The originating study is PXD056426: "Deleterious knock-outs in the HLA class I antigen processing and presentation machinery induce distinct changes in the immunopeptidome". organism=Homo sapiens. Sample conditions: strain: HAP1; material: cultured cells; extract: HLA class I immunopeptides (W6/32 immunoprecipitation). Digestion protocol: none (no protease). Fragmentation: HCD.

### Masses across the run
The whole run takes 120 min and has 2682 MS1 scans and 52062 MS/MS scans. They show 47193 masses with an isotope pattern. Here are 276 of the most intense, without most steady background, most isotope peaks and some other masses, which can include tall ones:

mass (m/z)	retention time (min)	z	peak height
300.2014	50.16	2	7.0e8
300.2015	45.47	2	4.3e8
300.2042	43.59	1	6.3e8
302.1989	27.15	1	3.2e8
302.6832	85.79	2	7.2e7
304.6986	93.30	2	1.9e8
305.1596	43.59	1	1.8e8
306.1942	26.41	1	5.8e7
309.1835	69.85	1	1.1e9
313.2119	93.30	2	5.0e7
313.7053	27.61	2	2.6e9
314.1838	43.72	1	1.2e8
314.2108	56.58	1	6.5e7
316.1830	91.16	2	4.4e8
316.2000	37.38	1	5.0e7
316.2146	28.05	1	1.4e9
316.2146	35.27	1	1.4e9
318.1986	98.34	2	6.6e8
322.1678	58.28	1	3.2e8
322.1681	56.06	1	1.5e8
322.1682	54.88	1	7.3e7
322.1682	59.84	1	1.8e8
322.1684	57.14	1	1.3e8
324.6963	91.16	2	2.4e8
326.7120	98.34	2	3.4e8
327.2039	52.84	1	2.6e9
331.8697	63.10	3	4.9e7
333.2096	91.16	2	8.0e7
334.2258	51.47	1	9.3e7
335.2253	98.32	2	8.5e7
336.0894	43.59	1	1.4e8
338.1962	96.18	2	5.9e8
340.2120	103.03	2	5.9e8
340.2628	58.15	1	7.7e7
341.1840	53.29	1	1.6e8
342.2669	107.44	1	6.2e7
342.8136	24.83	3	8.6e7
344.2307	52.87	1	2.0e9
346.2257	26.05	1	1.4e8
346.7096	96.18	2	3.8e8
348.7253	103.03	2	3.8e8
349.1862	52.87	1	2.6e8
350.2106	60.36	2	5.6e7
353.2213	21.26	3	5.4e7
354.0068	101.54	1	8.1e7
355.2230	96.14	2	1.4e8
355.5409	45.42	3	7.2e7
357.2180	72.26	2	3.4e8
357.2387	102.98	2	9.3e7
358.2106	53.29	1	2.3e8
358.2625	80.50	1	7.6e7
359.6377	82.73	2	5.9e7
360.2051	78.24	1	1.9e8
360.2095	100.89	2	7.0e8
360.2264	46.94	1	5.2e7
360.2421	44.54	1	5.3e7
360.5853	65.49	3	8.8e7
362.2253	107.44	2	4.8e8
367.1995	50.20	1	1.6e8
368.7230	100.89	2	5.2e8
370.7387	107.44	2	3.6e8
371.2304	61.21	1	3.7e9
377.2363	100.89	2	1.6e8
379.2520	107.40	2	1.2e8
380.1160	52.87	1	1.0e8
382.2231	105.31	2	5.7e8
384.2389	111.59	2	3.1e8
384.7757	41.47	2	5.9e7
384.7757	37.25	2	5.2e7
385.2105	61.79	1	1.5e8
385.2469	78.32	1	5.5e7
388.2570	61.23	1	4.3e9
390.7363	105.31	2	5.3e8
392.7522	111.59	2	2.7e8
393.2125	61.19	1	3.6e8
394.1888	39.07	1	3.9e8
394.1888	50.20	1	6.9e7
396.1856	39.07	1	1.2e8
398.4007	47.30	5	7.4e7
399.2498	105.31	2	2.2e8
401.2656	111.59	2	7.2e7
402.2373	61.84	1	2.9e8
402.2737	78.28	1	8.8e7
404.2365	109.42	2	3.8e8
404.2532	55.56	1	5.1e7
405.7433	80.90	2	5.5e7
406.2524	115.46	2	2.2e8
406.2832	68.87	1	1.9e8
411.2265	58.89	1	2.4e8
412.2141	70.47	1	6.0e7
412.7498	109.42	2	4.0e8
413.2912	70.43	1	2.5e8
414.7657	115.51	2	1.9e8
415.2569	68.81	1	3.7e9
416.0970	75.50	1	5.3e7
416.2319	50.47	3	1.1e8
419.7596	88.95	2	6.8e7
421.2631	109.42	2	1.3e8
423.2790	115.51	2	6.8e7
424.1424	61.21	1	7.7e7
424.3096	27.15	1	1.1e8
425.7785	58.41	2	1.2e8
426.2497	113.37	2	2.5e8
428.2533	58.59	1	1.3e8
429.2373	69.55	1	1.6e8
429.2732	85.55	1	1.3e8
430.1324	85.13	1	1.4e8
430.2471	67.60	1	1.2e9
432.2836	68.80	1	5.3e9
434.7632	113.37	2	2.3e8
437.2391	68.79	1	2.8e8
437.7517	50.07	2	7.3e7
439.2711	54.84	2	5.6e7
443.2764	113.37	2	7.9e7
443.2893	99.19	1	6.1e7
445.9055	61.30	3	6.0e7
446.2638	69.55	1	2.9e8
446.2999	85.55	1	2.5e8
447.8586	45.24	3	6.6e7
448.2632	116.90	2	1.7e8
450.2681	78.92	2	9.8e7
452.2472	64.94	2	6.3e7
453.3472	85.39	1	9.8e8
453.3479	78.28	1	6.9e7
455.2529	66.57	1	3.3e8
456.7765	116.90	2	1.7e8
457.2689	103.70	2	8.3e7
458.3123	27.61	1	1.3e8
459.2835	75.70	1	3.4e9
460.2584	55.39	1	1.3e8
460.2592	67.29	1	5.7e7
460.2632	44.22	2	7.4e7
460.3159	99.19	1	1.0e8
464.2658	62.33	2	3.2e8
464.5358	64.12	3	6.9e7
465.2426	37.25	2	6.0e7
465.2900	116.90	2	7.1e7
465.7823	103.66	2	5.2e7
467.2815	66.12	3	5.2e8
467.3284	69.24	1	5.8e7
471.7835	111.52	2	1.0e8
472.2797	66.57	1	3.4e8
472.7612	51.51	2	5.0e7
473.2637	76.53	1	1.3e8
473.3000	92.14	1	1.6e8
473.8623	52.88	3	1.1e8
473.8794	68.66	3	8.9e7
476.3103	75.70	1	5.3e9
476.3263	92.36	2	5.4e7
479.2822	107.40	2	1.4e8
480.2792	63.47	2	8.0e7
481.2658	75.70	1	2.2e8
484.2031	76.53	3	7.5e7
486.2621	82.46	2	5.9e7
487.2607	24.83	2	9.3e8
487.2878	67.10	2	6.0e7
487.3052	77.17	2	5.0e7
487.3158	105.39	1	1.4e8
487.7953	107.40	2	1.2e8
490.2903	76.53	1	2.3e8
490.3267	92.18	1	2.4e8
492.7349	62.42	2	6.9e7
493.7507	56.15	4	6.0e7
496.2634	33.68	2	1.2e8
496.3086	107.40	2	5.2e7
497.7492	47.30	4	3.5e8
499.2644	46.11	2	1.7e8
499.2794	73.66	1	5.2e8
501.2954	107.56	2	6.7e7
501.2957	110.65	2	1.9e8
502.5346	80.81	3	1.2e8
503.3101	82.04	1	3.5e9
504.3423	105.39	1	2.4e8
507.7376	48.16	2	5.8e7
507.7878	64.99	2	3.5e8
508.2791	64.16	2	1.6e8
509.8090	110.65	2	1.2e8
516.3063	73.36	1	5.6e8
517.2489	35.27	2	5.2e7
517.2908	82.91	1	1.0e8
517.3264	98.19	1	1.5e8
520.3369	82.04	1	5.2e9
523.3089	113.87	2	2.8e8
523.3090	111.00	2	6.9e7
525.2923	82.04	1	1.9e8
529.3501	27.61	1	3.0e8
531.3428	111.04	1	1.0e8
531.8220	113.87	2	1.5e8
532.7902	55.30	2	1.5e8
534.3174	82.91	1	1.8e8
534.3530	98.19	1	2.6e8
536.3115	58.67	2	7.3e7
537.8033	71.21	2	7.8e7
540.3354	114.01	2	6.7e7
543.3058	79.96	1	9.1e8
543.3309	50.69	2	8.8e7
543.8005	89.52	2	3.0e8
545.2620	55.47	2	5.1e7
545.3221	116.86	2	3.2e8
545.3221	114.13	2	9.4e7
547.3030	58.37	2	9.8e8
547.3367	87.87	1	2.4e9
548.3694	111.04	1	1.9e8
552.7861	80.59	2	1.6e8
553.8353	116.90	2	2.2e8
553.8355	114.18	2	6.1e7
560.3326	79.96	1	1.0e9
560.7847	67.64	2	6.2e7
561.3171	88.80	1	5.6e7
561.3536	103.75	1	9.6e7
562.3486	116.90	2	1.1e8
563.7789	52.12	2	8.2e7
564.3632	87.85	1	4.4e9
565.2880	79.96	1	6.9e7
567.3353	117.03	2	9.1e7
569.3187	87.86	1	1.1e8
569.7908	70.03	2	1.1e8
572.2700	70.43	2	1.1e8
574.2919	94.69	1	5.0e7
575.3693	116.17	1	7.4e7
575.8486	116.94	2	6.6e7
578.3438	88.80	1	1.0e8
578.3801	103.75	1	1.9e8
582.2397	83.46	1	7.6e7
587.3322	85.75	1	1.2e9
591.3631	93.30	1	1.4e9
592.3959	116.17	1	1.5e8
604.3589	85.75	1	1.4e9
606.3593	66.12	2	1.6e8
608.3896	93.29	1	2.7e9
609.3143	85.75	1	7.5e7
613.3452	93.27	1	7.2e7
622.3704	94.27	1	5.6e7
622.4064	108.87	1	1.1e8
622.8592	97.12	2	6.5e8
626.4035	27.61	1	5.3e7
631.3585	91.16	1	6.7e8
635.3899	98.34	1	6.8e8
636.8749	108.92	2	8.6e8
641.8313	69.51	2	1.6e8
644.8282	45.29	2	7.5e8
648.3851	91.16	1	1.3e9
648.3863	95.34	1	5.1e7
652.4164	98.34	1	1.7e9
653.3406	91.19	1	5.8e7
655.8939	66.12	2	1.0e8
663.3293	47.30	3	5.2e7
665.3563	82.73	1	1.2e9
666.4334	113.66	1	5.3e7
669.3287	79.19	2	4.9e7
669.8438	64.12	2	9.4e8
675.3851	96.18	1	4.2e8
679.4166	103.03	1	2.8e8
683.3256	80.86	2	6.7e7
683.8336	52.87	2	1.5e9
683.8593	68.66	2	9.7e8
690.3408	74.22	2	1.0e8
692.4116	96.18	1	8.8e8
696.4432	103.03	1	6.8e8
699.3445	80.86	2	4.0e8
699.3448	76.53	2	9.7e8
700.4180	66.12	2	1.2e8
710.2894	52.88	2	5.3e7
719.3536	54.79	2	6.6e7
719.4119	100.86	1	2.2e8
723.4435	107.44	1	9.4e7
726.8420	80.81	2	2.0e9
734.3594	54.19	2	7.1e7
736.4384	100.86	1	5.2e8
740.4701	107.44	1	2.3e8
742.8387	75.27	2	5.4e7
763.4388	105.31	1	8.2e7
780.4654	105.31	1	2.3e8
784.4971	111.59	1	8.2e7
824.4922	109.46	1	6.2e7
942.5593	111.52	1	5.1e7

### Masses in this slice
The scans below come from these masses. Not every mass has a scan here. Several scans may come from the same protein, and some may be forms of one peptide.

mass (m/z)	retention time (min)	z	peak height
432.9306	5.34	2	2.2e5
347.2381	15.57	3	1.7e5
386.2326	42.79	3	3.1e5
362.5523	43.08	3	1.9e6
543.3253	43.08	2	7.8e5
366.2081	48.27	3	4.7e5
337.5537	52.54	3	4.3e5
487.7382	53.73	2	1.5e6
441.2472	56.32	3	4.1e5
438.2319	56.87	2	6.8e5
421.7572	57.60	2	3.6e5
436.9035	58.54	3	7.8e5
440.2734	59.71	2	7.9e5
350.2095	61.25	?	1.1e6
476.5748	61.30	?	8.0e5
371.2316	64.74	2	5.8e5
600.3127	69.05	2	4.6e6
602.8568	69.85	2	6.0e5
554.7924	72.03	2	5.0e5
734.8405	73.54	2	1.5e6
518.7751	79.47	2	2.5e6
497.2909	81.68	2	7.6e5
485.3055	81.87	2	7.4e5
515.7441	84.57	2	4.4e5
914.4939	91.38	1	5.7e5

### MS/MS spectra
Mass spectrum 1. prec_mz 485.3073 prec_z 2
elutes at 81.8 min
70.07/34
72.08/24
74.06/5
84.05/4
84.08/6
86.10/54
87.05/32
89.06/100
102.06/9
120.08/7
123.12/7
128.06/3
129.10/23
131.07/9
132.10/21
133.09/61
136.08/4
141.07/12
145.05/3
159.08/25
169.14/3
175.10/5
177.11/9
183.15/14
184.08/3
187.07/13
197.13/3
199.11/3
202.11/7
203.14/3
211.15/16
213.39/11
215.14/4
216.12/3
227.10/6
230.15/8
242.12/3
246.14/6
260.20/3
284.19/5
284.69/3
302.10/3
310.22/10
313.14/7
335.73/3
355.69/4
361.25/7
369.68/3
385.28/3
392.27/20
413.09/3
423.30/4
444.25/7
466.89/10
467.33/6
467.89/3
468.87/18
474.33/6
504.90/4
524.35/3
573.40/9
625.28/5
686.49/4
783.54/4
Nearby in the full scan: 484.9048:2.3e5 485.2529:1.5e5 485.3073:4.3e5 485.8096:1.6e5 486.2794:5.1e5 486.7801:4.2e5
Marked peaks:
70.07	immonium P
72.08	immonium V
74.06	immonium T
84.05	immonium E-H2O
84.08	immonium K-NH3
86.10	immonium L/I
102.06	immonium E
132.10	y1
159.08	a2
187.07	b2
260.20	y2
310.22	int(PLV)
361.25	y3
392.27	y7++
423.30	int(PLVI)
474.33	y4
524.35	int(PLVIT)
573.40	y5
686.49	y6
783.54	y7
Potential peptides: {"GEPLVITKI": "high, 99%"}
Source protein: Protein Shroom2 (SHROOM2, Q13796)

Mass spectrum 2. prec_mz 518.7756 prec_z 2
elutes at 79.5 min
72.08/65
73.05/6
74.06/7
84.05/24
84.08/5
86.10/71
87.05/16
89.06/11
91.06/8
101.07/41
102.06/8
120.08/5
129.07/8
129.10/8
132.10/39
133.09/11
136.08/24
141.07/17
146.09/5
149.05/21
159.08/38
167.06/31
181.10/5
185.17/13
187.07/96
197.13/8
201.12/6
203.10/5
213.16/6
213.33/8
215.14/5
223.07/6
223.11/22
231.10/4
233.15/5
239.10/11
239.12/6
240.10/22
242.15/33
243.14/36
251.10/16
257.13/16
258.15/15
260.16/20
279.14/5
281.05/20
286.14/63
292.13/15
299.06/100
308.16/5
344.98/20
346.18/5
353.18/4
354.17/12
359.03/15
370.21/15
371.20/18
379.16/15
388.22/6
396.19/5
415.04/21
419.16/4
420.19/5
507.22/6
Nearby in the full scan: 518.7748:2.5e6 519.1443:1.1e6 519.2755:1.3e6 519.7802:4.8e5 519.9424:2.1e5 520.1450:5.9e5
Marked peaks:
72.08	immonium V
84.05	immonium E-H2O
86.10	immonium L/I
101.07	immonium Q
102.06	immonium E
132.10	y1
136.08	immonium Y
159.08	a2
185.17	int(VI-CO)
187.07	b2
201.12	int(IS)
213.16	int(VI)
223.11	int(SY-CO)
242.15	y2-H2O
243.14	y2-NH3
251.10	int(SY)
257.13	int(QQ)
258.15	a3
260.16	y2
286.14	b3
292.13	int(YQ)
370.21	y3-H2O
371.20	y3-NH3
379.16	int(SYQ)
388.22	y3
420.19	int(YQQ)
507.22	int(SYQQ)
Potential peptides: {"GEVISYQQL": "high, 99%"}
Source protein: Methylated-DNA--protein-cysteine methyltransferase (MGMT, P16455)

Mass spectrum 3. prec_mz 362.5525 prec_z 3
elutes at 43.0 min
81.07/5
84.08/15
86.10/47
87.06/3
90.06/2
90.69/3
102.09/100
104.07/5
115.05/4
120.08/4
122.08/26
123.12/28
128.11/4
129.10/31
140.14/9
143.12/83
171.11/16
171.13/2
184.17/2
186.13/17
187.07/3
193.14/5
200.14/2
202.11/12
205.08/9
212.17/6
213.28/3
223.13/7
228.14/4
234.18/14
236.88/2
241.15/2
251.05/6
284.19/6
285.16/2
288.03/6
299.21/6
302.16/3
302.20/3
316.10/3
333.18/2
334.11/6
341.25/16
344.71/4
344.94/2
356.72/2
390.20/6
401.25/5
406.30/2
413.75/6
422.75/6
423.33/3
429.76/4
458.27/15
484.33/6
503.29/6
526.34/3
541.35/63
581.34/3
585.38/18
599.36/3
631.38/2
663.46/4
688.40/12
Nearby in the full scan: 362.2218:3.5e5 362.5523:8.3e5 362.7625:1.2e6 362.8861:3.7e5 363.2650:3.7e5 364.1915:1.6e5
Marked peaks:
84.08	immonium K-NH3
86.10	immonium L/I
90.06	y1
143.12	a2
171.11	b2
187.07	y2-H2O
200.14	a3
205.08	y2
228.14	b3
285.16	b4
299.21	int(LGK)
333.18	y3
344.71	y7++
390.20	y4
401.25	y8++
429.76	y9++
458.27	y10++
503.29	y5
631.38	y6
688.40	y7
Potential peptides: {"AVGGLGKLGKDA": "high, 99%"}
Source protein: Dermcidin (DCD, P81605), a common contaminant

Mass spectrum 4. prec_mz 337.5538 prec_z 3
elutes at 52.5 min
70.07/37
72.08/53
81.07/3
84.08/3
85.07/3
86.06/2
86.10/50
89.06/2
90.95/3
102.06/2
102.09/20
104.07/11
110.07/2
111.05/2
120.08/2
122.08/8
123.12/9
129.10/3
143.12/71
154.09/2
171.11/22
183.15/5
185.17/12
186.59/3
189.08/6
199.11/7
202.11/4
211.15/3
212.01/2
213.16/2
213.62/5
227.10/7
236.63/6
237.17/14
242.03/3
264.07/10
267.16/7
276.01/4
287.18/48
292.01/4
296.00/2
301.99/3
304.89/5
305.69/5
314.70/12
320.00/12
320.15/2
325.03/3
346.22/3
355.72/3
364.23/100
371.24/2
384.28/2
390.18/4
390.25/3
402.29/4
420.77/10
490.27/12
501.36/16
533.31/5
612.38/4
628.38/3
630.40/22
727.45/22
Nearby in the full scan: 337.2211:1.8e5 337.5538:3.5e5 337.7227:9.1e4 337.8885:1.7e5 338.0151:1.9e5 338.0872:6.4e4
Marked peaks:
70.07	immonium P
72.08	immonium V
84.08	immonium K-NH3
86.10	immonium L/I
102.06	immonium E
143.12	a2
171.11	b2
183.15	int(LP-CO)
185.17	int(VL-CO)
199.11	int(PE-CO)
211.15	int(LP)
213.16	int(VL)
227.10	int(PE)
355.72	y6-NH3++
364.23	y6++
384.28	y3-H2O
402.29	y3
420.77	y7++
501.36	y4
630.40	y5
727.45	y6
Potential peptides: {"AVLPEVRKV": "high, 99%"}
Source protein: Arylsulfatase G (ARSG, Q96EG1)

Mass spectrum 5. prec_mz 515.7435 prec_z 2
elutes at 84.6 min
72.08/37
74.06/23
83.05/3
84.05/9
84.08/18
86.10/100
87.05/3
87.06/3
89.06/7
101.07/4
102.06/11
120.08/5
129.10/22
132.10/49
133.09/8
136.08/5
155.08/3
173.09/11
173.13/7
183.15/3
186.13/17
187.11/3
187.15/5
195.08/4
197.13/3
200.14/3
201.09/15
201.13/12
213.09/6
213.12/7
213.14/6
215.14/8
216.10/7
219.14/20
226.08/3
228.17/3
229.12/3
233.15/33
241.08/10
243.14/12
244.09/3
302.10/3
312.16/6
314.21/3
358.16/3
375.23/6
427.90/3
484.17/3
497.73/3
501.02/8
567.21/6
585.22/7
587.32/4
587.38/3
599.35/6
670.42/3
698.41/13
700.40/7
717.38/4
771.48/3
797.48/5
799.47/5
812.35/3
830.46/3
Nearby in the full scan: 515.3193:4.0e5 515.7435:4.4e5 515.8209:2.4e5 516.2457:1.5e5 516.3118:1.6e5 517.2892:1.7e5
Marked peaks:
74.06	immonium T
84.05	a1
86.10	immonium L/I
87.06	immonium N
101.07	immonium Q
102.06	immonium E
132.10	y1
201.13	y2-H2O
213.09	a2
219.14	y2
241.08	b2
314.21	y3-H2O
484.17	b4
567.21	b5-H2O
585.22	b5
812.35	b7
Potential peptides: {"[-17.0265]-QEENTNISL": "high, 99%"}
Source protein: PDZ domain-containing protein 4 (PDZD4, Q76G19)

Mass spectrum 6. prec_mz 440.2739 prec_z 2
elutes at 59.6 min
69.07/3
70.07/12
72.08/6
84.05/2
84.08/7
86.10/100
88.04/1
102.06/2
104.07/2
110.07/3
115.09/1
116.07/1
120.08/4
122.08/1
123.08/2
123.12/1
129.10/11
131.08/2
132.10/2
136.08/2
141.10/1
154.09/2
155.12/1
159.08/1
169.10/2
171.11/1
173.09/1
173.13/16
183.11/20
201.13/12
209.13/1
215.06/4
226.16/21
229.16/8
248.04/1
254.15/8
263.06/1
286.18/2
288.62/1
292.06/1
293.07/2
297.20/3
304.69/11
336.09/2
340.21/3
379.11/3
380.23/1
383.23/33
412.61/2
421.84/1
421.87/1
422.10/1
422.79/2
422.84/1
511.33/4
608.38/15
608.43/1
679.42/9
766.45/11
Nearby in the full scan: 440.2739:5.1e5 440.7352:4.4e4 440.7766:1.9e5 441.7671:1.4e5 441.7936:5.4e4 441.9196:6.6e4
Marked peaks:
70.07	immonium P
84.08	immonium K-NH3
86.10	immonium L/I
131.08	int(SA-CO)
132.10	y1
141.10	int(AP-CO)
159.08	int(SA)
169.10	int(AP)
173.13	a2
183.11	b2-H2O
201.13	b2
226.16	int(PK)
229.16	y2
254.15	b3-H2O
286.18	y3
297.20	int(APK)
304.69	y6++
340.21	y7++
380.23	int(PKPG)
383.23	y4
511.33	y5
608.38	y6
679.42	y7
766.45	y8
Potential peptides: {"ISAPKPGPL": "high, 99%"}
Source protein: Cytoskeleton-associated protein 5 (CKAP5, Q14008)

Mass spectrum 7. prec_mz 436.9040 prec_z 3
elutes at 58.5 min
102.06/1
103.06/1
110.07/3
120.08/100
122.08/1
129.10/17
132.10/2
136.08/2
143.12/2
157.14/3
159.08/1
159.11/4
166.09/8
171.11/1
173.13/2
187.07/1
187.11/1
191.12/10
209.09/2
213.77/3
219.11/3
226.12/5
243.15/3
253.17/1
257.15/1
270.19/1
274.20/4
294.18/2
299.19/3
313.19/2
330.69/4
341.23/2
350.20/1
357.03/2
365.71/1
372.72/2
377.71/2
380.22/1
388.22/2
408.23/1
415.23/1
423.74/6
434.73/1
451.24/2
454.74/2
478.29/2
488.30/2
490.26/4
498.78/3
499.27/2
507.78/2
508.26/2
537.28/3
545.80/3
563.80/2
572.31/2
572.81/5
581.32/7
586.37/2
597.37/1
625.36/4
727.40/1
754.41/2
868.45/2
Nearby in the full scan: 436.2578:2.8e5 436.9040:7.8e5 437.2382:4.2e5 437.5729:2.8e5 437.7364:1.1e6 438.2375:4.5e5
Marked peaks:
102.06	immonium E
110.07	immonium H
120.08	immonium F
166.09	y1
191.12	a2
219.11	b2
243.15	int(NK)
270.19	int(IR)
294.18	y2
313.19	b5++
341.23	int(AIR)
408.23	y3
451.24	b7++
478.29	int(AIRH)
488.30	b4
508.26	b8++
545.80	y8++
563.80	b9-NH3++
572.31	b9++
572.81	y9-NH3++
581.32	y9++
597.37	a5
625.36	b5
Potential peptides: {"FAIRHFENKF": "high, 99%"}
Source protein: Integral membrane protein 2B (ITM2B, Q9Y287)

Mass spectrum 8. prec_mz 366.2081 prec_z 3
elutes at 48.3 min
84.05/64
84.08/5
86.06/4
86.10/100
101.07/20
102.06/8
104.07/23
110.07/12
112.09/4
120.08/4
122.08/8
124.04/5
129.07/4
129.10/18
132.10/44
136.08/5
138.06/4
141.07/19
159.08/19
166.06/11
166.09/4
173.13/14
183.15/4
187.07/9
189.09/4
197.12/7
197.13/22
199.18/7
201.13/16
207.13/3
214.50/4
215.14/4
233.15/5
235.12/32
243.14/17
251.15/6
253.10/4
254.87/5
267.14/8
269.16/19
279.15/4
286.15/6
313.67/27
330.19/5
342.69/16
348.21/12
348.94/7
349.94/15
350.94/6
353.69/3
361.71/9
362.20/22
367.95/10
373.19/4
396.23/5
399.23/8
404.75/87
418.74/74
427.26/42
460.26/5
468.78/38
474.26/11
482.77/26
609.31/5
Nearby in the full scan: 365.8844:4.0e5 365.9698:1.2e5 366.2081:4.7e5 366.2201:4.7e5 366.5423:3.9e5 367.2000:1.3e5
Marked peaks:
84.05	immonium E-H2O
84.08	immonium K-NH3
86.10	immonium L/I
102.06	immonium E
110.07	immonium H
132.10	y1
159.08	a2
187.07	b2
215.14	y2-H2O
233.15	y2
342.69	y6++
399.23	y7++
474.26	b9-H2O++
Potential peptides: {"GEILHDAKTL": "high, 99%"}
Source protein: NEDD4-binding protein 1 (N4BP1, O75113)

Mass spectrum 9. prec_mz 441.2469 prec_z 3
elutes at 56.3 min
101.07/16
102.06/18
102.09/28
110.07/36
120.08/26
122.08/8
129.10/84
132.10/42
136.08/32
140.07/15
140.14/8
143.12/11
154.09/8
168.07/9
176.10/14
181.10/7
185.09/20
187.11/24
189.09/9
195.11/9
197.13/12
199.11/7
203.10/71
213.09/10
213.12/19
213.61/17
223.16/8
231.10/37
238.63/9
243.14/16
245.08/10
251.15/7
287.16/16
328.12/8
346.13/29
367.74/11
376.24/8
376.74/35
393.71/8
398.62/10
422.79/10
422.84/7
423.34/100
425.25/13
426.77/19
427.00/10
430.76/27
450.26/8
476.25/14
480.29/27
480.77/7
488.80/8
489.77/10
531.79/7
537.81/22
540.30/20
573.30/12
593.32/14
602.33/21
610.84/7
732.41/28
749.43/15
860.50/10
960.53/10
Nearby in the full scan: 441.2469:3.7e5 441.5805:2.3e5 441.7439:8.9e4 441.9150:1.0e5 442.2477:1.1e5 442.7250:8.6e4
Marked peaks:
101.07	immonium Q
102.06	immonium E
132.10	y1
136.08	immonium Y
203.10	a2
213.09	b2-H2O
231.10	b2
243.14	y2-NH3
287.16	b5++
328.12	b3-H2O
346.13	b3
393.71	b7++
430.76	y7-NH3++
450.26	b8++
480.29	y8-NH3++
488.80	y8++
531.79	b9++
537.81	y9-NH3++
573.30	b5
602.33	y10-NH3++
610.84	y10++
732.41	y6-NH3
749.43	y6
860.50	y7-NH3
Potential peptides: {"TEDVKGRIYQL": "high, 99%"}
Source protein: Condensin complex subunit 1 (NCAPD2, Q15021)

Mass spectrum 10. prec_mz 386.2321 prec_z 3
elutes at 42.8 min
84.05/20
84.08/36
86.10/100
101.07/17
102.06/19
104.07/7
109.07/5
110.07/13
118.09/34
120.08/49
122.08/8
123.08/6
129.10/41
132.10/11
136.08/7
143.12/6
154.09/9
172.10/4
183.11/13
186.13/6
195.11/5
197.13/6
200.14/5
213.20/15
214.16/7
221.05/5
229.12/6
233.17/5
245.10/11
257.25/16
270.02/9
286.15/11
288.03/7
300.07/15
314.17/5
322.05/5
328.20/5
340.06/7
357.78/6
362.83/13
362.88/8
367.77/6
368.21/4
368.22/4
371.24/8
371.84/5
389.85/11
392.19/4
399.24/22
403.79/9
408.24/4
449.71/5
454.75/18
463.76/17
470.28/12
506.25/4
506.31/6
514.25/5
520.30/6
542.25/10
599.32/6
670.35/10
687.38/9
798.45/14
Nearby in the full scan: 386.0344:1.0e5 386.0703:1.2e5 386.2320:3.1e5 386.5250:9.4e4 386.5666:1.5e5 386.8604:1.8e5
Marked peaks:
84.05	immonium E-H2O
84.08	immonium K-NH3
86.10	immonium L/I
101.07	immonium Q
102.06	immonium E
118.09	y1
286.15	b2
314.17	int(EIA)
328.20	int(AKQ)
371.24	a3
399.24	b3
454.75	b8-H2O++
463.76	b8++
470.28	b4
520.30	b9++
599.32	b5
670.35	b6
798.45	b7
Potential peptides: {"REIAEAKQIV": "high, 99%"}
Source protein: THO complex subunit 2 (THOC2, Q8NI27)

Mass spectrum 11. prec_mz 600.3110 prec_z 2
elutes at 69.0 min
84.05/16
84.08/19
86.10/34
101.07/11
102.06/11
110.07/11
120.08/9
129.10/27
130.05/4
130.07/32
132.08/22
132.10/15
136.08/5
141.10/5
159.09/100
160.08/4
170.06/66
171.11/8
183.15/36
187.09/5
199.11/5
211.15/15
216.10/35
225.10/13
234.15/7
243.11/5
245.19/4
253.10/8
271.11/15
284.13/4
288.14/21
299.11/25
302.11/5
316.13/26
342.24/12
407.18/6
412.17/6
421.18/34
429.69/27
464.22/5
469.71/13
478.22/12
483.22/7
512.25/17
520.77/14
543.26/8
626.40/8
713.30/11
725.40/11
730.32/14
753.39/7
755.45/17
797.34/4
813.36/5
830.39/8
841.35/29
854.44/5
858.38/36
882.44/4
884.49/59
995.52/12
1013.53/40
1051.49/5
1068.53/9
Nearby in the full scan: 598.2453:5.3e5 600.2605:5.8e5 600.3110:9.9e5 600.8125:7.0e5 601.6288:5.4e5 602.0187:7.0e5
Marked peaks:
84.05	immonium E-H2O
86.10	immonium L/I
101.07	immonium Q
102.06	immonium E
132.10	y1
159.09	immonium W
183.15	int(PI-CO)
211.15	int(PI)
245.19	y2
288.14	a2
316.13	b2
342.24	y3
421.18	b6-NH3++
429.69	b6++
469.71	b7-NH3++
478.22	b7++
543.26	int(EERQ)
626.40	y5
713.30	b5-NH3
730.32	b5
755.45	y6
830.39	a6
841.35	b6-NH3
858.38	b6
884.49	y7
995.52	y8-H2O
1013.53	y8
1051.49	b8-NH3
Potential peptides: {"WEEERQPIL": "high, 99%"}
Source protein: Condensin complex subunit 1 (NCAPD2, Q15021)

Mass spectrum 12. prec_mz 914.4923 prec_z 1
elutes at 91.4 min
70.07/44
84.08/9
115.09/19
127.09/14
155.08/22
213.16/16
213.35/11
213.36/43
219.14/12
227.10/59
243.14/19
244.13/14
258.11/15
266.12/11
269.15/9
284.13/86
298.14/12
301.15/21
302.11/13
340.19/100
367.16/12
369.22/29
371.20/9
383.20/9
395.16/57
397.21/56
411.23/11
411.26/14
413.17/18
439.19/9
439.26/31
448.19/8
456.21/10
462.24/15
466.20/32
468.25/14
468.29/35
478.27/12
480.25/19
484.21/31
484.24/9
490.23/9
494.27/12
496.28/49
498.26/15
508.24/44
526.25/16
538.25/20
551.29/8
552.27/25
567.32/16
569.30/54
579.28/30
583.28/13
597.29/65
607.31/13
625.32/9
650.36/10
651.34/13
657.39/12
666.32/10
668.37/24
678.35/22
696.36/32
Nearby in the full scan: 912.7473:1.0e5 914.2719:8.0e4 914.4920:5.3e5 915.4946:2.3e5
Marked peaks:
70.07	immonium P
219.14	y2
258.11	b3
456.21	a5
466.20	b5-H2O
484.21	b5
569.30	a6
579.28	b6-H2O
597.29	b6
657.39	y6
668.37	a7
678.35	b7-H2O
696.36	b7
Potential peptides: {"AEGPELVSL": "low, 60%", "EGPEAVLTV": "very low, 30%"}
More than one sequence is compatible with the scan.
Source protein: MHC class I polypeptide-related sequence A (MICA, Q29983) (or a close relative), if the peptide is right
Further peaks fit a co-eluting peptide: GPEELVASL [z=1] - b2 155.08, b3 284.13, b4 413.17, b5 526.25, b6 625.32

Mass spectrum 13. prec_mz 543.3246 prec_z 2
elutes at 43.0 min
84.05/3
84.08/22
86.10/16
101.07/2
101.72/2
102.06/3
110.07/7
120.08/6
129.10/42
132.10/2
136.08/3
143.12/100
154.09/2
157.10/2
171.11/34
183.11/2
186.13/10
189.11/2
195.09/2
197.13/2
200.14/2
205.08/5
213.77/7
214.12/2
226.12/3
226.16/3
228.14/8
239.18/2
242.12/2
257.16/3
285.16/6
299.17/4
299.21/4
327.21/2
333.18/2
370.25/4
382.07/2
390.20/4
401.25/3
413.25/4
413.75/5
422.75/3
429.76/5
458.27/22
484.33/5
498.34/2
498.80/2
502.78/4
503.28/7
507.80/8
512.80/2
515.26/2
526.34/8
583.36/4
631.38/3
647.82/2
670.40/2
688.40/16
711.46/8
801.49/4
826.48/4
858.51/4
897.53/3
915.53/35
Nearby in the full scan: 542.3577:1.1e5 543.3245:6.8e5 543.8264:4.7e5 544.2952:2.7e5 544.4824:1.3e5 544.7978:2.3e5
Same neutral mass as scan 3, at another charge and at about the same time. Shared peaks include scan 3's y3, y4, y5, y6, y7, y8++, y9++ and y10++.
Marked peaks:
84.08	immonium K-NH3
86.10	immonium L/I
129.10	int(VG-CO)
143.12	a2
157.10	int(VG)
171.11	b2
186.13	int(GK)
200.14	a3
205.08	y2
214.12	int(VGG)
228.14	b3
257.16	a4
285.16	b4
299.21	int(LGK)
327.21	int(VGGL)
333.18	y3
390.20	y4
401.25	y8++
429.76	y9++
458.27	y10++
498.80	b11++
503.28	y5
507.80	y11++
583.36	b7
631.38	y6
670.40	y7-H2O
688.40	y7
801.49	y8
858.51	y9
897.53	y10-H2O
915.53	y10
Potential peptides: {"AVGGLGKLGKDA": "high, 99%"}
Source protein: Dermcidin (DCD, P81605), a common contaminant

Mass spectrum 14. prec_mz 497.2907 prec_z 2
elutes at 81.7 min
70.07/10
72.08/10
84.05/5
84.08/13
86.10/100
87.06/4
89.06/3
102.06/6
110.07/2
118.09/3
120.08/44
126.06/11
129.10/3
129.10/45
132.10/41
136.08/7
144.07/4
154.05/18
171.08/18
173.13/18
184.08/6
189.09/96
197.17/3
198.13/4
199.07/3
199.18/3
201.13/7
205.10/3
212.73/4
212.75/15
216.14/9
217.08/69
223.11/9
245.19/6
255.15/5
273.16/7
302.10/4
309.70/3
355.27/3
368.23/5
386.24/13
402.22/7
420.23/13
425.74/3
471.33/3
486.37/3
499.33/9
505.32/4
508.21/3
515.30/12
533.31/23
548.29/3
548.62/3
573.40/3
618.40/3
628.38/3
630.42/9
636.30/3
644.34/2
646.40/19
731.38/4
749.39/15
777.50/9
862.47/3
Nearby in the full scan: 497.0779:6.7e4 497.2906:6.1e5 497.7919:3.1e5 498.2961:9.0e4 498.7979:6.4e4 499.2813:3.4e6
Marked peaks:
84.05	immonium E-H2O
84.08	immonium K-NH3
86.10	immonium L/I
102.06	immonium E
120.08	immonium F
132.10	y1
189.09	a2
198.13	int(SK-H2O)
199.07	b2-H2O
205.10	int(FG)
216.14	int(SK)
217.08	b2
245.19	y2
255.15	int(GSK-H2O)
273.16	int(GSK)
355.27	int(KII)
386.24	int(GSKI)
420.23	int(FGSK)
486.37	y4
508.21	b5
573.40	y5
630.42	y6
636.30	b6
731.38	b7-H2O
749.39	b7
777.50	y7
862.47	b8
Potential peptides: {"SEFGSKIIL": "high, 99%"}
Source protein: Cytoskeleton-associated protein 5 (CKAP5, Q14008)

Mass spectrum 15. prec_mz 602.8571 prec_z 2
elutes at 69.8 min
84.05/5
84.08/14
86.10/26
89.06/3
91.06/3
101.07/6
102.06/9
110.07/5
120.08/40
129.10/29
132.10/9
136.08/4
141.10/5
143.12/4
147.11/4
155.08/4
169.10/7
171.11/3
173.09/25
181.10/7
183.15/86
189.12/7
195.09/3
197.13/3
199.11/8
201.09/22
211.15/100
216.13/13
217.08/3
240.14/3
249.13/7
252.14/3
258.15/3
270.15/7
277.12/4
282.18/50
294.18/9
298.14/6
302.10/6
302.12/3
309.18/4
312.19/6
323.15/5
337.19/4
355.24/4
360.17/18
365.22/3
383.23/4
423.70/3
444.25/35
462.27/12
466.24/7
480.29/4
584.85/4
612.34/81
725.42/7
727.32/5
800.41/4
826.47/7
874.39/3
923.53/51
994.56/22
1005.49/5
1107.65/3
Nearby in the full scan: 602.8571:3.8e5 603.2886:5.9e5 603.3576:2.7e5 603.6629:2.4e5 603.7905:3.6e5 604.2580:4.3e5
Marked peaks:
84.05	immonium E-H2O
84.08	immonium K-NH3
86.10	immonium L/I
102.06	immonium E
129.10	y1-H2O
141.10	int(AP-CO)
147.11	y1
169.10	int(AP)
171.11	int(PT-CO)
173.09	int(AE-CO)
181.10	int(PT-H2O)
183.15	a2
199.11	int(PT)
201.09	int(AE)
211.15	b2
240.14	int(APA)
252.14	int(APT-H2O)
258.15	y2-H2O
270.15	int(APT)
282.18	b3
294.18	int(PTI-H2O)
298.14	int(PAE)
312.19	int(PTI)
337.19	int(PAPA)
383.23	int(LAPT)
444.25	y4
462.27	y9++
466.24	int(PAPAE)
480.29	b5
612.34	y6
725.42	y7
826.47	y8
923.53	y9
994.56	y10
1107.65	y11
Potential peptides: {"PLAPTIPAPAEK": "high, 99%"}
Source protein: Histone H1.3 (H1-3, P16402)

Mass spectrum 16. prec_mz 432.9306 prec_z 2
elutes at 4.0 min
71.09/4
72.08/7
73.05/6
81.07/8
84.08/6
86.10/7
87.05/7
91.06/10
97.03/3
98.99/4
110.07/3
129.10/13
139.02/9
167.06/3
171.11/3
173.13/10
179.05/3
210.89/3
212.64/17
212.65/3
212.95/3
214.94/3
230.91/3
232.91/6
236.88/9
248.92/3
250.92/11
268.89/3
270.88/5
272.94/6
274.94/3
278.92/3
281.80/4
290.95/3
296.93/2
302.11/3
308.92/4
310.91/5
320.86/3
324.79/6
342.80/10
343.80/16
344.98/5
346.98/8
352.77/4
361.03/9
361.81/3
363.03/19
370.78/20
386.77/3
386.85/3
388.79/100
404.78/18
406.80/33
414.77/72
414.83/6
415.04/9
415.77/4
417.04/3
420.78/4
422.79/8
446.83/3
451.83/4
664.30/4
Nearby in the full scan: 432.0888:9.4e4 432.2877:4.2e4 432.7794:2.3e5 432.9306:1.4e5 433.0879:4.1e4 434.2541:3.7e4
Marked peaks: -
Potential peptides: not identified

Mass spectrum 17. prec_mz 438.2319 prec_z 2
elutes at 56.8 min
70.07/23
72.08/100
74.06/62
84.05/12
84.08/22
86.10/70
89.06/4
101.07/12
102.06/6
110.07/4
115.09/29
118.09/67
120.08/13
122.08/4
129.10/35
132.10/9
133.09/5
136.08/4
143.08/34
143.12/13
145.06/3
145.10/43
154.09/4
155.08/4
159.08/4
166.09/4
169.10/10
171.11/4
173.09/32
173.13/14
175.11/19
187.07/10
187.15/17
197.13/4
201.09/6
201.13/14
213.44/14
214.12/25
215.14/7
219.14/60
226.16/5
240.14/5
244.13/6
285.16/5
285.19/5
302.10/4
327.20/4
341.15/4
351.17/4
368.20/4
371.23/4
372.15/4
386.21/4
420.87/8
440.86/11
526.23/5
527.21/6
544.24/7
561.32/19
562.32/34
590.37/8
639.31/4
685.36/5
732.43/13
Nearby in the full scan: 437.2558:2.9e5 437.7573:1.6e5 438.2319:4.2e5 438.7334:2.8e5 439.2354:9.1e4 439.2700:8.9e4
Marked peaks:
72.08	immonium V
74.06	a1
84.05	immonium E-H2O
86.10	immonium L/I
102.06	immonium E
115.09	int(AA-CO)
118.09	y1
143.08	int(AA)
143.12	int(GL-CO)
145.10	a2
155.08	b2-H2O
171.11	int(GL)
173.09	b2
187.15	int(LT-CO)
197.13	int(LT-H2O)
201.09	int(AE)
201.13	y2-H2O
215.14	int(LT)
219.14	y2
244.13	b3
285.16	int(NGL)
371.23	y4-H2O
372.15	int(AENG)
386.21	int(NGLT)
526.23	b6-H2O
527.21	b6-NH3
544.24	b6
639.31	b7-H2O
685.36	y7-H2O
Potential peptides: {"TAAENGLTV": "high, 99%"}
Source protein: General transcription factor 3C polypeptide 1 (GTF3C1, Q12789)

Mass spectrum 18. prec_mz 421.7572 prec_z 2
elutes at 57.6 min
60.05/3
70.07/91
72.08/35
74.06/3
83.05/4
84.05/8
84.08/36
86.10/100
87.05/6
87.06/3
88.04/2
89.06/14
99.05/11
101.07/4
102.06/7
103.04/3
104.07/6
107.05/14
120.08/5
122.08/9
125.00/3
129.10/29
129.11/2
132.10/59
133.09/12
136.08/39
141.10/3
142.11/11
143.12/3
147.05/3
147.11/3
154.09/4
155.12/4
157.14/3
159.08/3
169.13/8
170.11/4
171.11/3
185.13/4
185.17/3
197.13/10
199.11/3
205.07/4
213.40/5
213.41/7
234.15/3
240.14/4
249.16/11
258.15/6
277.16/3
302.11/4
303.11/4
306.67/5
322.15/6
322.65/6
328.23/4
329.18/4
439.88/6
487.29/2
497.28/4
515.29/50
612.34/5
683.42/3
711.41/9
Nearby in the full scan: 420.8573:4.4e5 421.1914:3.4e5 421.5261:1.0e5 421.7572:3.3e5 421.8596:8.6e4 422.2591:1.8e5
Marked peaks:
60.05	immonium S
70.07	immonium P
72.08	immonium V
84.05	immonium E-H2O
84.08	immonium K-NH3
86.10	immonium L/I
102.06	immonium E
132.10	y1
143.12	int(VA-CO)
169.13	int(PV-CO)
171.11	int(VA)
197.13	int(PV)
240.14	b2-H2O
258.15	b2
306.67	b6++
328.23	y3
487.29	a5
497.28	b5-H2O
515.29	b5
612.34	b6
683.42	a7
711.41	b7
Potential peptides: {"KESVAPVL": "fairly high, 90%"}
Source protein: Chaperone Ric-8A (RIC8A, Q9NPQ8)

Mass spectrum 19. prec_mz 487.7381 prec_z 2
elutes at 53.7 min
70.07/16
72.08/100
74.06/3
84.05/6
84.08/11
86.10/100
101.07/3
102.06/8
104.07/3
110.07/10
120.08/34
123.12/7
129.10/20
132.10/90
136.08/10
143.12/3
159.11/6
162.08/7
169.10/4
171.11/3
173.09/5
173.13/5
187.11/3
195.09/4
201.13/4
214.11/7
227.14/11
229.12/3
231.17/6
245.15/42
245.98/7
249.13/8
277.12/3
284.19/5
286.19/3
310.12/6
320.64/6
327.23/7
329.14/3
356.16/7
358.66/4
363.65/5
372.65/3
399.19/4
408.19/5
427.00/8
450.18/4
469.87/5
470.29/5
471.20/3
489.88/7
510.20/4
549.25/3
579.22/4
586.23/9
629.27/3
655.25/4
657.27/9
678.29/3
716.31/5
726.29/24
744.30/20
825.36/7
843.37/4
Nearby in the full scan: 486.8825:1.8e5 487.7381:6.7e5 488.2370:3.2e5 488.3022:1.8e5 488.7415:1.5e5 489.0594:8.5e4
Marked peaks:
72.08	immonium V
84.05	immonium E-H2O
86.10	immonium L/I
102.06	immonium E
110.07	immonium H
120.08	immonium F
132.10	y1
159.11	int(SV-CO)
169.10	int(SV-H2O)
187.11	int(SV)
195.09	int(GH)
231.17	y2
249.13	a2
277.12	b2
310.12	int(GHD)
329.14	b6++
363.65	b7-H2O++
372.65	b7++
471.20	b4
586.23	b5
629.27	a6
657.27	b6
716.31	a7
726.29	b7-H2O
744.30	b7
825.36	b8-H2O
843.37	b8
Potential peptides: {"FEGHDASVL": "high, 99%"}
Source protein: Transducin beta-like protein 3 (TBL3, Q12788)

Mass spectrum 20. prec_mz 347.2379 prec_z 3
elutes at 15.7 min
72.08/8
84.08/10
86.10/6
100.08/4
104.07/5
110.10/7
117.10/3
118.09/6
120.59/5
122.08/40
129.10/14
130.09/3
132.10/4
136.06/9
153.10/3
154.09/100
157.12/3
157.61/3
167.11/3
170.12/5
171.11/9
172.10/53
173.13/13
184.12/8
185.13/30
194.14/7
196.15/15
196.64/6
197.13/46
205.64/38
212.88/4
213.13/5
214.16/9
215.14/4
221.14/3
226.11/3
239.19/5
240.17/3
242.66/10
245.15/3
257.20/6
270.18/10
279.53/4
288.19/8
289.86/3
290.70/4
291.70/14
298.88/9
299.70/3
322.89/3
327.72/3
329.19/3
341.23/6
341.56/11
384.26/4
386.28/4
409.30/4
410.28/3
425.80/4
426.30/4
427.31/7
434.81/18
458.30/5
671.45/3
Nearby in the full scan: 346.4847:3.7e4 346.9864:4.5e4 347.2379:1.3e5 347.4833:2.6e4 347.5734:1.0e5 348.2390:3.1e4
Marked peaks:
72.08	immonium V
86.10	immonium L/I
132.10	y1
270.18	y3-H2O
288.19	y3
291.70	b4++
341.23	prec-H2O+++
341.56	prec-NH3+++
426.30	b3
458.30	y5
Potential peptides: {"RRLRGLGVL": "very low, 30%", "RLVRGLRGL": "very low, 10%", "something unlisted": "low, 60%"}
More than one sequence is compatible with the scan.

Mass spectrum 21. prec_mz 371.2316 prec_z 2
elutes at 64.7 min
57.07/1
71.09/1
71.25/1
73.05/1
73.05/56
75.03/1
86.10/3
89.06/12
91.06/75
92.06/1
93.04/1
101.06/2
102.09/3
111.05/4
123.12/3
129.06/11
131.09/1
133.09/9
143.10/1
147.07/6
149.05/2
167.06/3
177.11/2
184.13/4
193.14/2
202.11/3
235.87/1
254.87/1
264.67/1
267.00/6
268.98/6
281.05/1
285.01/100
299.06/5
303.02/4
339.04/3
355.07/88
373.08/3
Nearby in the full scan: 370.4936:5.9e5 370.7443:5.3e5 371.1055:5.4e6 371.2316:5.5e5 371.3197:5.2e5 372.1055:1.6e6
Marked peaks: -
Potential peptides: no peptide assigned

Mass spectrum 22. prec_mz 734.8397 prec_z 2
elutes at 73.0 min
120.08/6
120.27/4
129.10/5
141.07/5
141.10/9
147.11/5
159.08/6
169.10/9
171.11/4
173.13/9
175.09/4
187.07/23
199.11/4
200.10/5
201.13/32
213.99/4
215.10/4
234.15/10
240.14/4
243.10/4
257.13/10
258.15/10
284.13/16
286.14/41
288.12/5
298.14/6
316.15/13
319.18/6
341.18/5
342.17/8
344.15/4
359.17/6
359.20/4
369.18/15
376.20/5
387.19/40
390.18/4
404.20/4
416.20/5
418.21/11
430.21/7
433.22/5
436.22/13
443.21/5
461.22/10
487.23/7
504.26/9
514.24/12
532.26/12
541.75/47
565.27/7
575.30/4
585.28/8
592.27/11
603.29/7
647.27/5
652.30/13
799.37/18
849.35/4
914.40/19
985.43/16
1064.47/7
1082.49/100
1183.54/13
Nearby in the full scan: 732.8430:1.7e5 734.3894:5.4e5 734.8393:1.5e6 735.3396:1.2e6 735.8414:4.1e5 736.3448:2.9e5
Marked peaks: -
Potential peptides: no reliable match

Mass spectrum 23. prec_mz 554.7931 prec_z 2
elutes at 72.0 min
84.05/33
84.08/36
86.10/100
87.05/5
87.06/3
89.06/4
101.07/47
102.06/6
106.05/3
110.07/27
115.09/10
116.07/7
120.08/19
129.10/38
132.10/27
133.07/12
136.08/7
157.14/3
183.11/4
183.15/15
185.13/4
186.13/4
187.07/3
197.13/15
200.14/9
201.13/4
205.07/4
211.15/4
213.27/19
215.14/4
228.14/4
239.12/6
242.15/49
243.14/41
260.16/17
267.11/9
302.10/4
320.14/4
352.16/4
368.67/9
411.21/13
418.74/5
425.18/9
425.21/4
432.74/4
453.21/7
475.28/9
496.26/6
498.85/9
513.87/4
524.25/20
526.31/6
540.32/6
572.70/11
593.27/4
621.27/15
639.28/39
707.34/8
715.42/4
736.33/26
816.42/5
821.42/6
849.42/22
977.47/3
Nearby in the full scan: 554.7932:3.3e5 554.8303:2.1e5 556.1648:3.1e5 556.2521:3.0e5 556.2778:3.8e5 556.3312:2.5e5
Marked peaks:
84.05	immonium E-H2O
86.10	immonium L/I
101.07	immonium Q
102.06	immonium E
110.07	immonium H
132.10	y1
183.15	int(PI-CO)
187.07	b2
211.15	int(PI)
239.12	int(TH)
242.15	y2-H2O
243.14	y2-NH3
260.16	y2
320.14	b6++
352.16	int(HVD)
368.67	b7++
425.18	b4
425.21	b8++
453.21	int(THVD)
496.26	a5
524.25	b5
621.27	b6-H2O
639.28	b6
736.33	b7
821.42	a8
849.42	b8
977.47	b9
Potential peptides: {"GETHVDPIQL": "high, 99%"}
Source protein: Zinc finger homeobox protein 4 (ZFHX4, Q86UP3)

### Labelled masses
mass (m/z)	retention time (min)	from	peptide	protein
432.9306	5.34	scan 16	unknown	-
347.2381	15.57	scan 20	RRLRGLGVL (only a guess)	-
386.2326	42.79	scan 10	REIAEAKQIV	THOC2
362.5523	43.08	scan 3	AVGGLGKLGKDA	DCD, a contaminant
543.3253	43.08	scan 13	AVGGLGKLGKDA	DCD, a contaminant
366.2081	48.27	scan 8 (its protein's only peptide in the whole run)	GEILHDAKTL	N4BP1 (rests on one peptide)
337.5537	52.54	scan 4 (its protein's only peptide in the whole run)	AVLPEVRKV	ARSG (rests on one peptide)
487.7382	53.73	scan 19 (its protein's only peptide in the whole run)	FEGHDASVL	TBL3 (rests on one peptide)
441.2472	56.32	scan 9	TEDVKGRIYQL	NCAPD2
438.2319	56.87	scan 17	TAAENGLTV	GTF3C1
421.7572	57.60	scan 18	KESVAPVL	RIC8A
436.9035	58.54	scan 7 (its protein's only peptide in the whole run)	FAIRHFENKF	ITM2B (rests on one peptide)
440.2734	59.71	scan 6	ISAPKPGPL	CKAP5
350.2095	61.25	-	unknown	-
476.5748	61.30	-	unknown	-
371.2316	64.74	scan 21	unknown	-
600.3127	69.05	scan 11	WEEERQPIL	NCAPD2
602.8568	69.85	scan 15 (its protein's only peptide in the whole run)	PLAPTIPAPAEK	H1-3 (rests on one peptide)
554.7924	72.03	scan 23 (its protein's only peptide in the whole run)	GETHVDPIQL	ZFHX4 (rests on one peptide)
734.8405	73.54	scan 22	unknown	-
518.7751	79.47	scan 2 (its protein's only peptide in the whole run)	GEVISYQQL	MGMT (rests on one peptide)
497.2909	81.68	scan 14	SEFGSKIIL	CKAP5
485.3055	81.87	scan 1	GEPLVITKI	SHROOM2
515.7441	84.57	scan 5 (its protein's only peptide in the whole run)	[-17.0265]-QEENTNISL	PDZD4 (rests on one peptide)
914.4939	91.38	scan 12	AEGPELVSL (uncertain)	MICA (or a close relative), if the peptide is right

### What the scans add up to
- Scans 6 and 14: 2 peptides of Cytoskeleton-associated protein 5 (CKAP5, Q14008). These scans cover residues 153-161 and 535-543 of its 2032 residues.
- Scans 9 and 11: 2 peptides of Condensin complex subunit 1 (NCAPD2, Q15021). These scans cover residues 162-170 and 513-523 of its 1401 residues.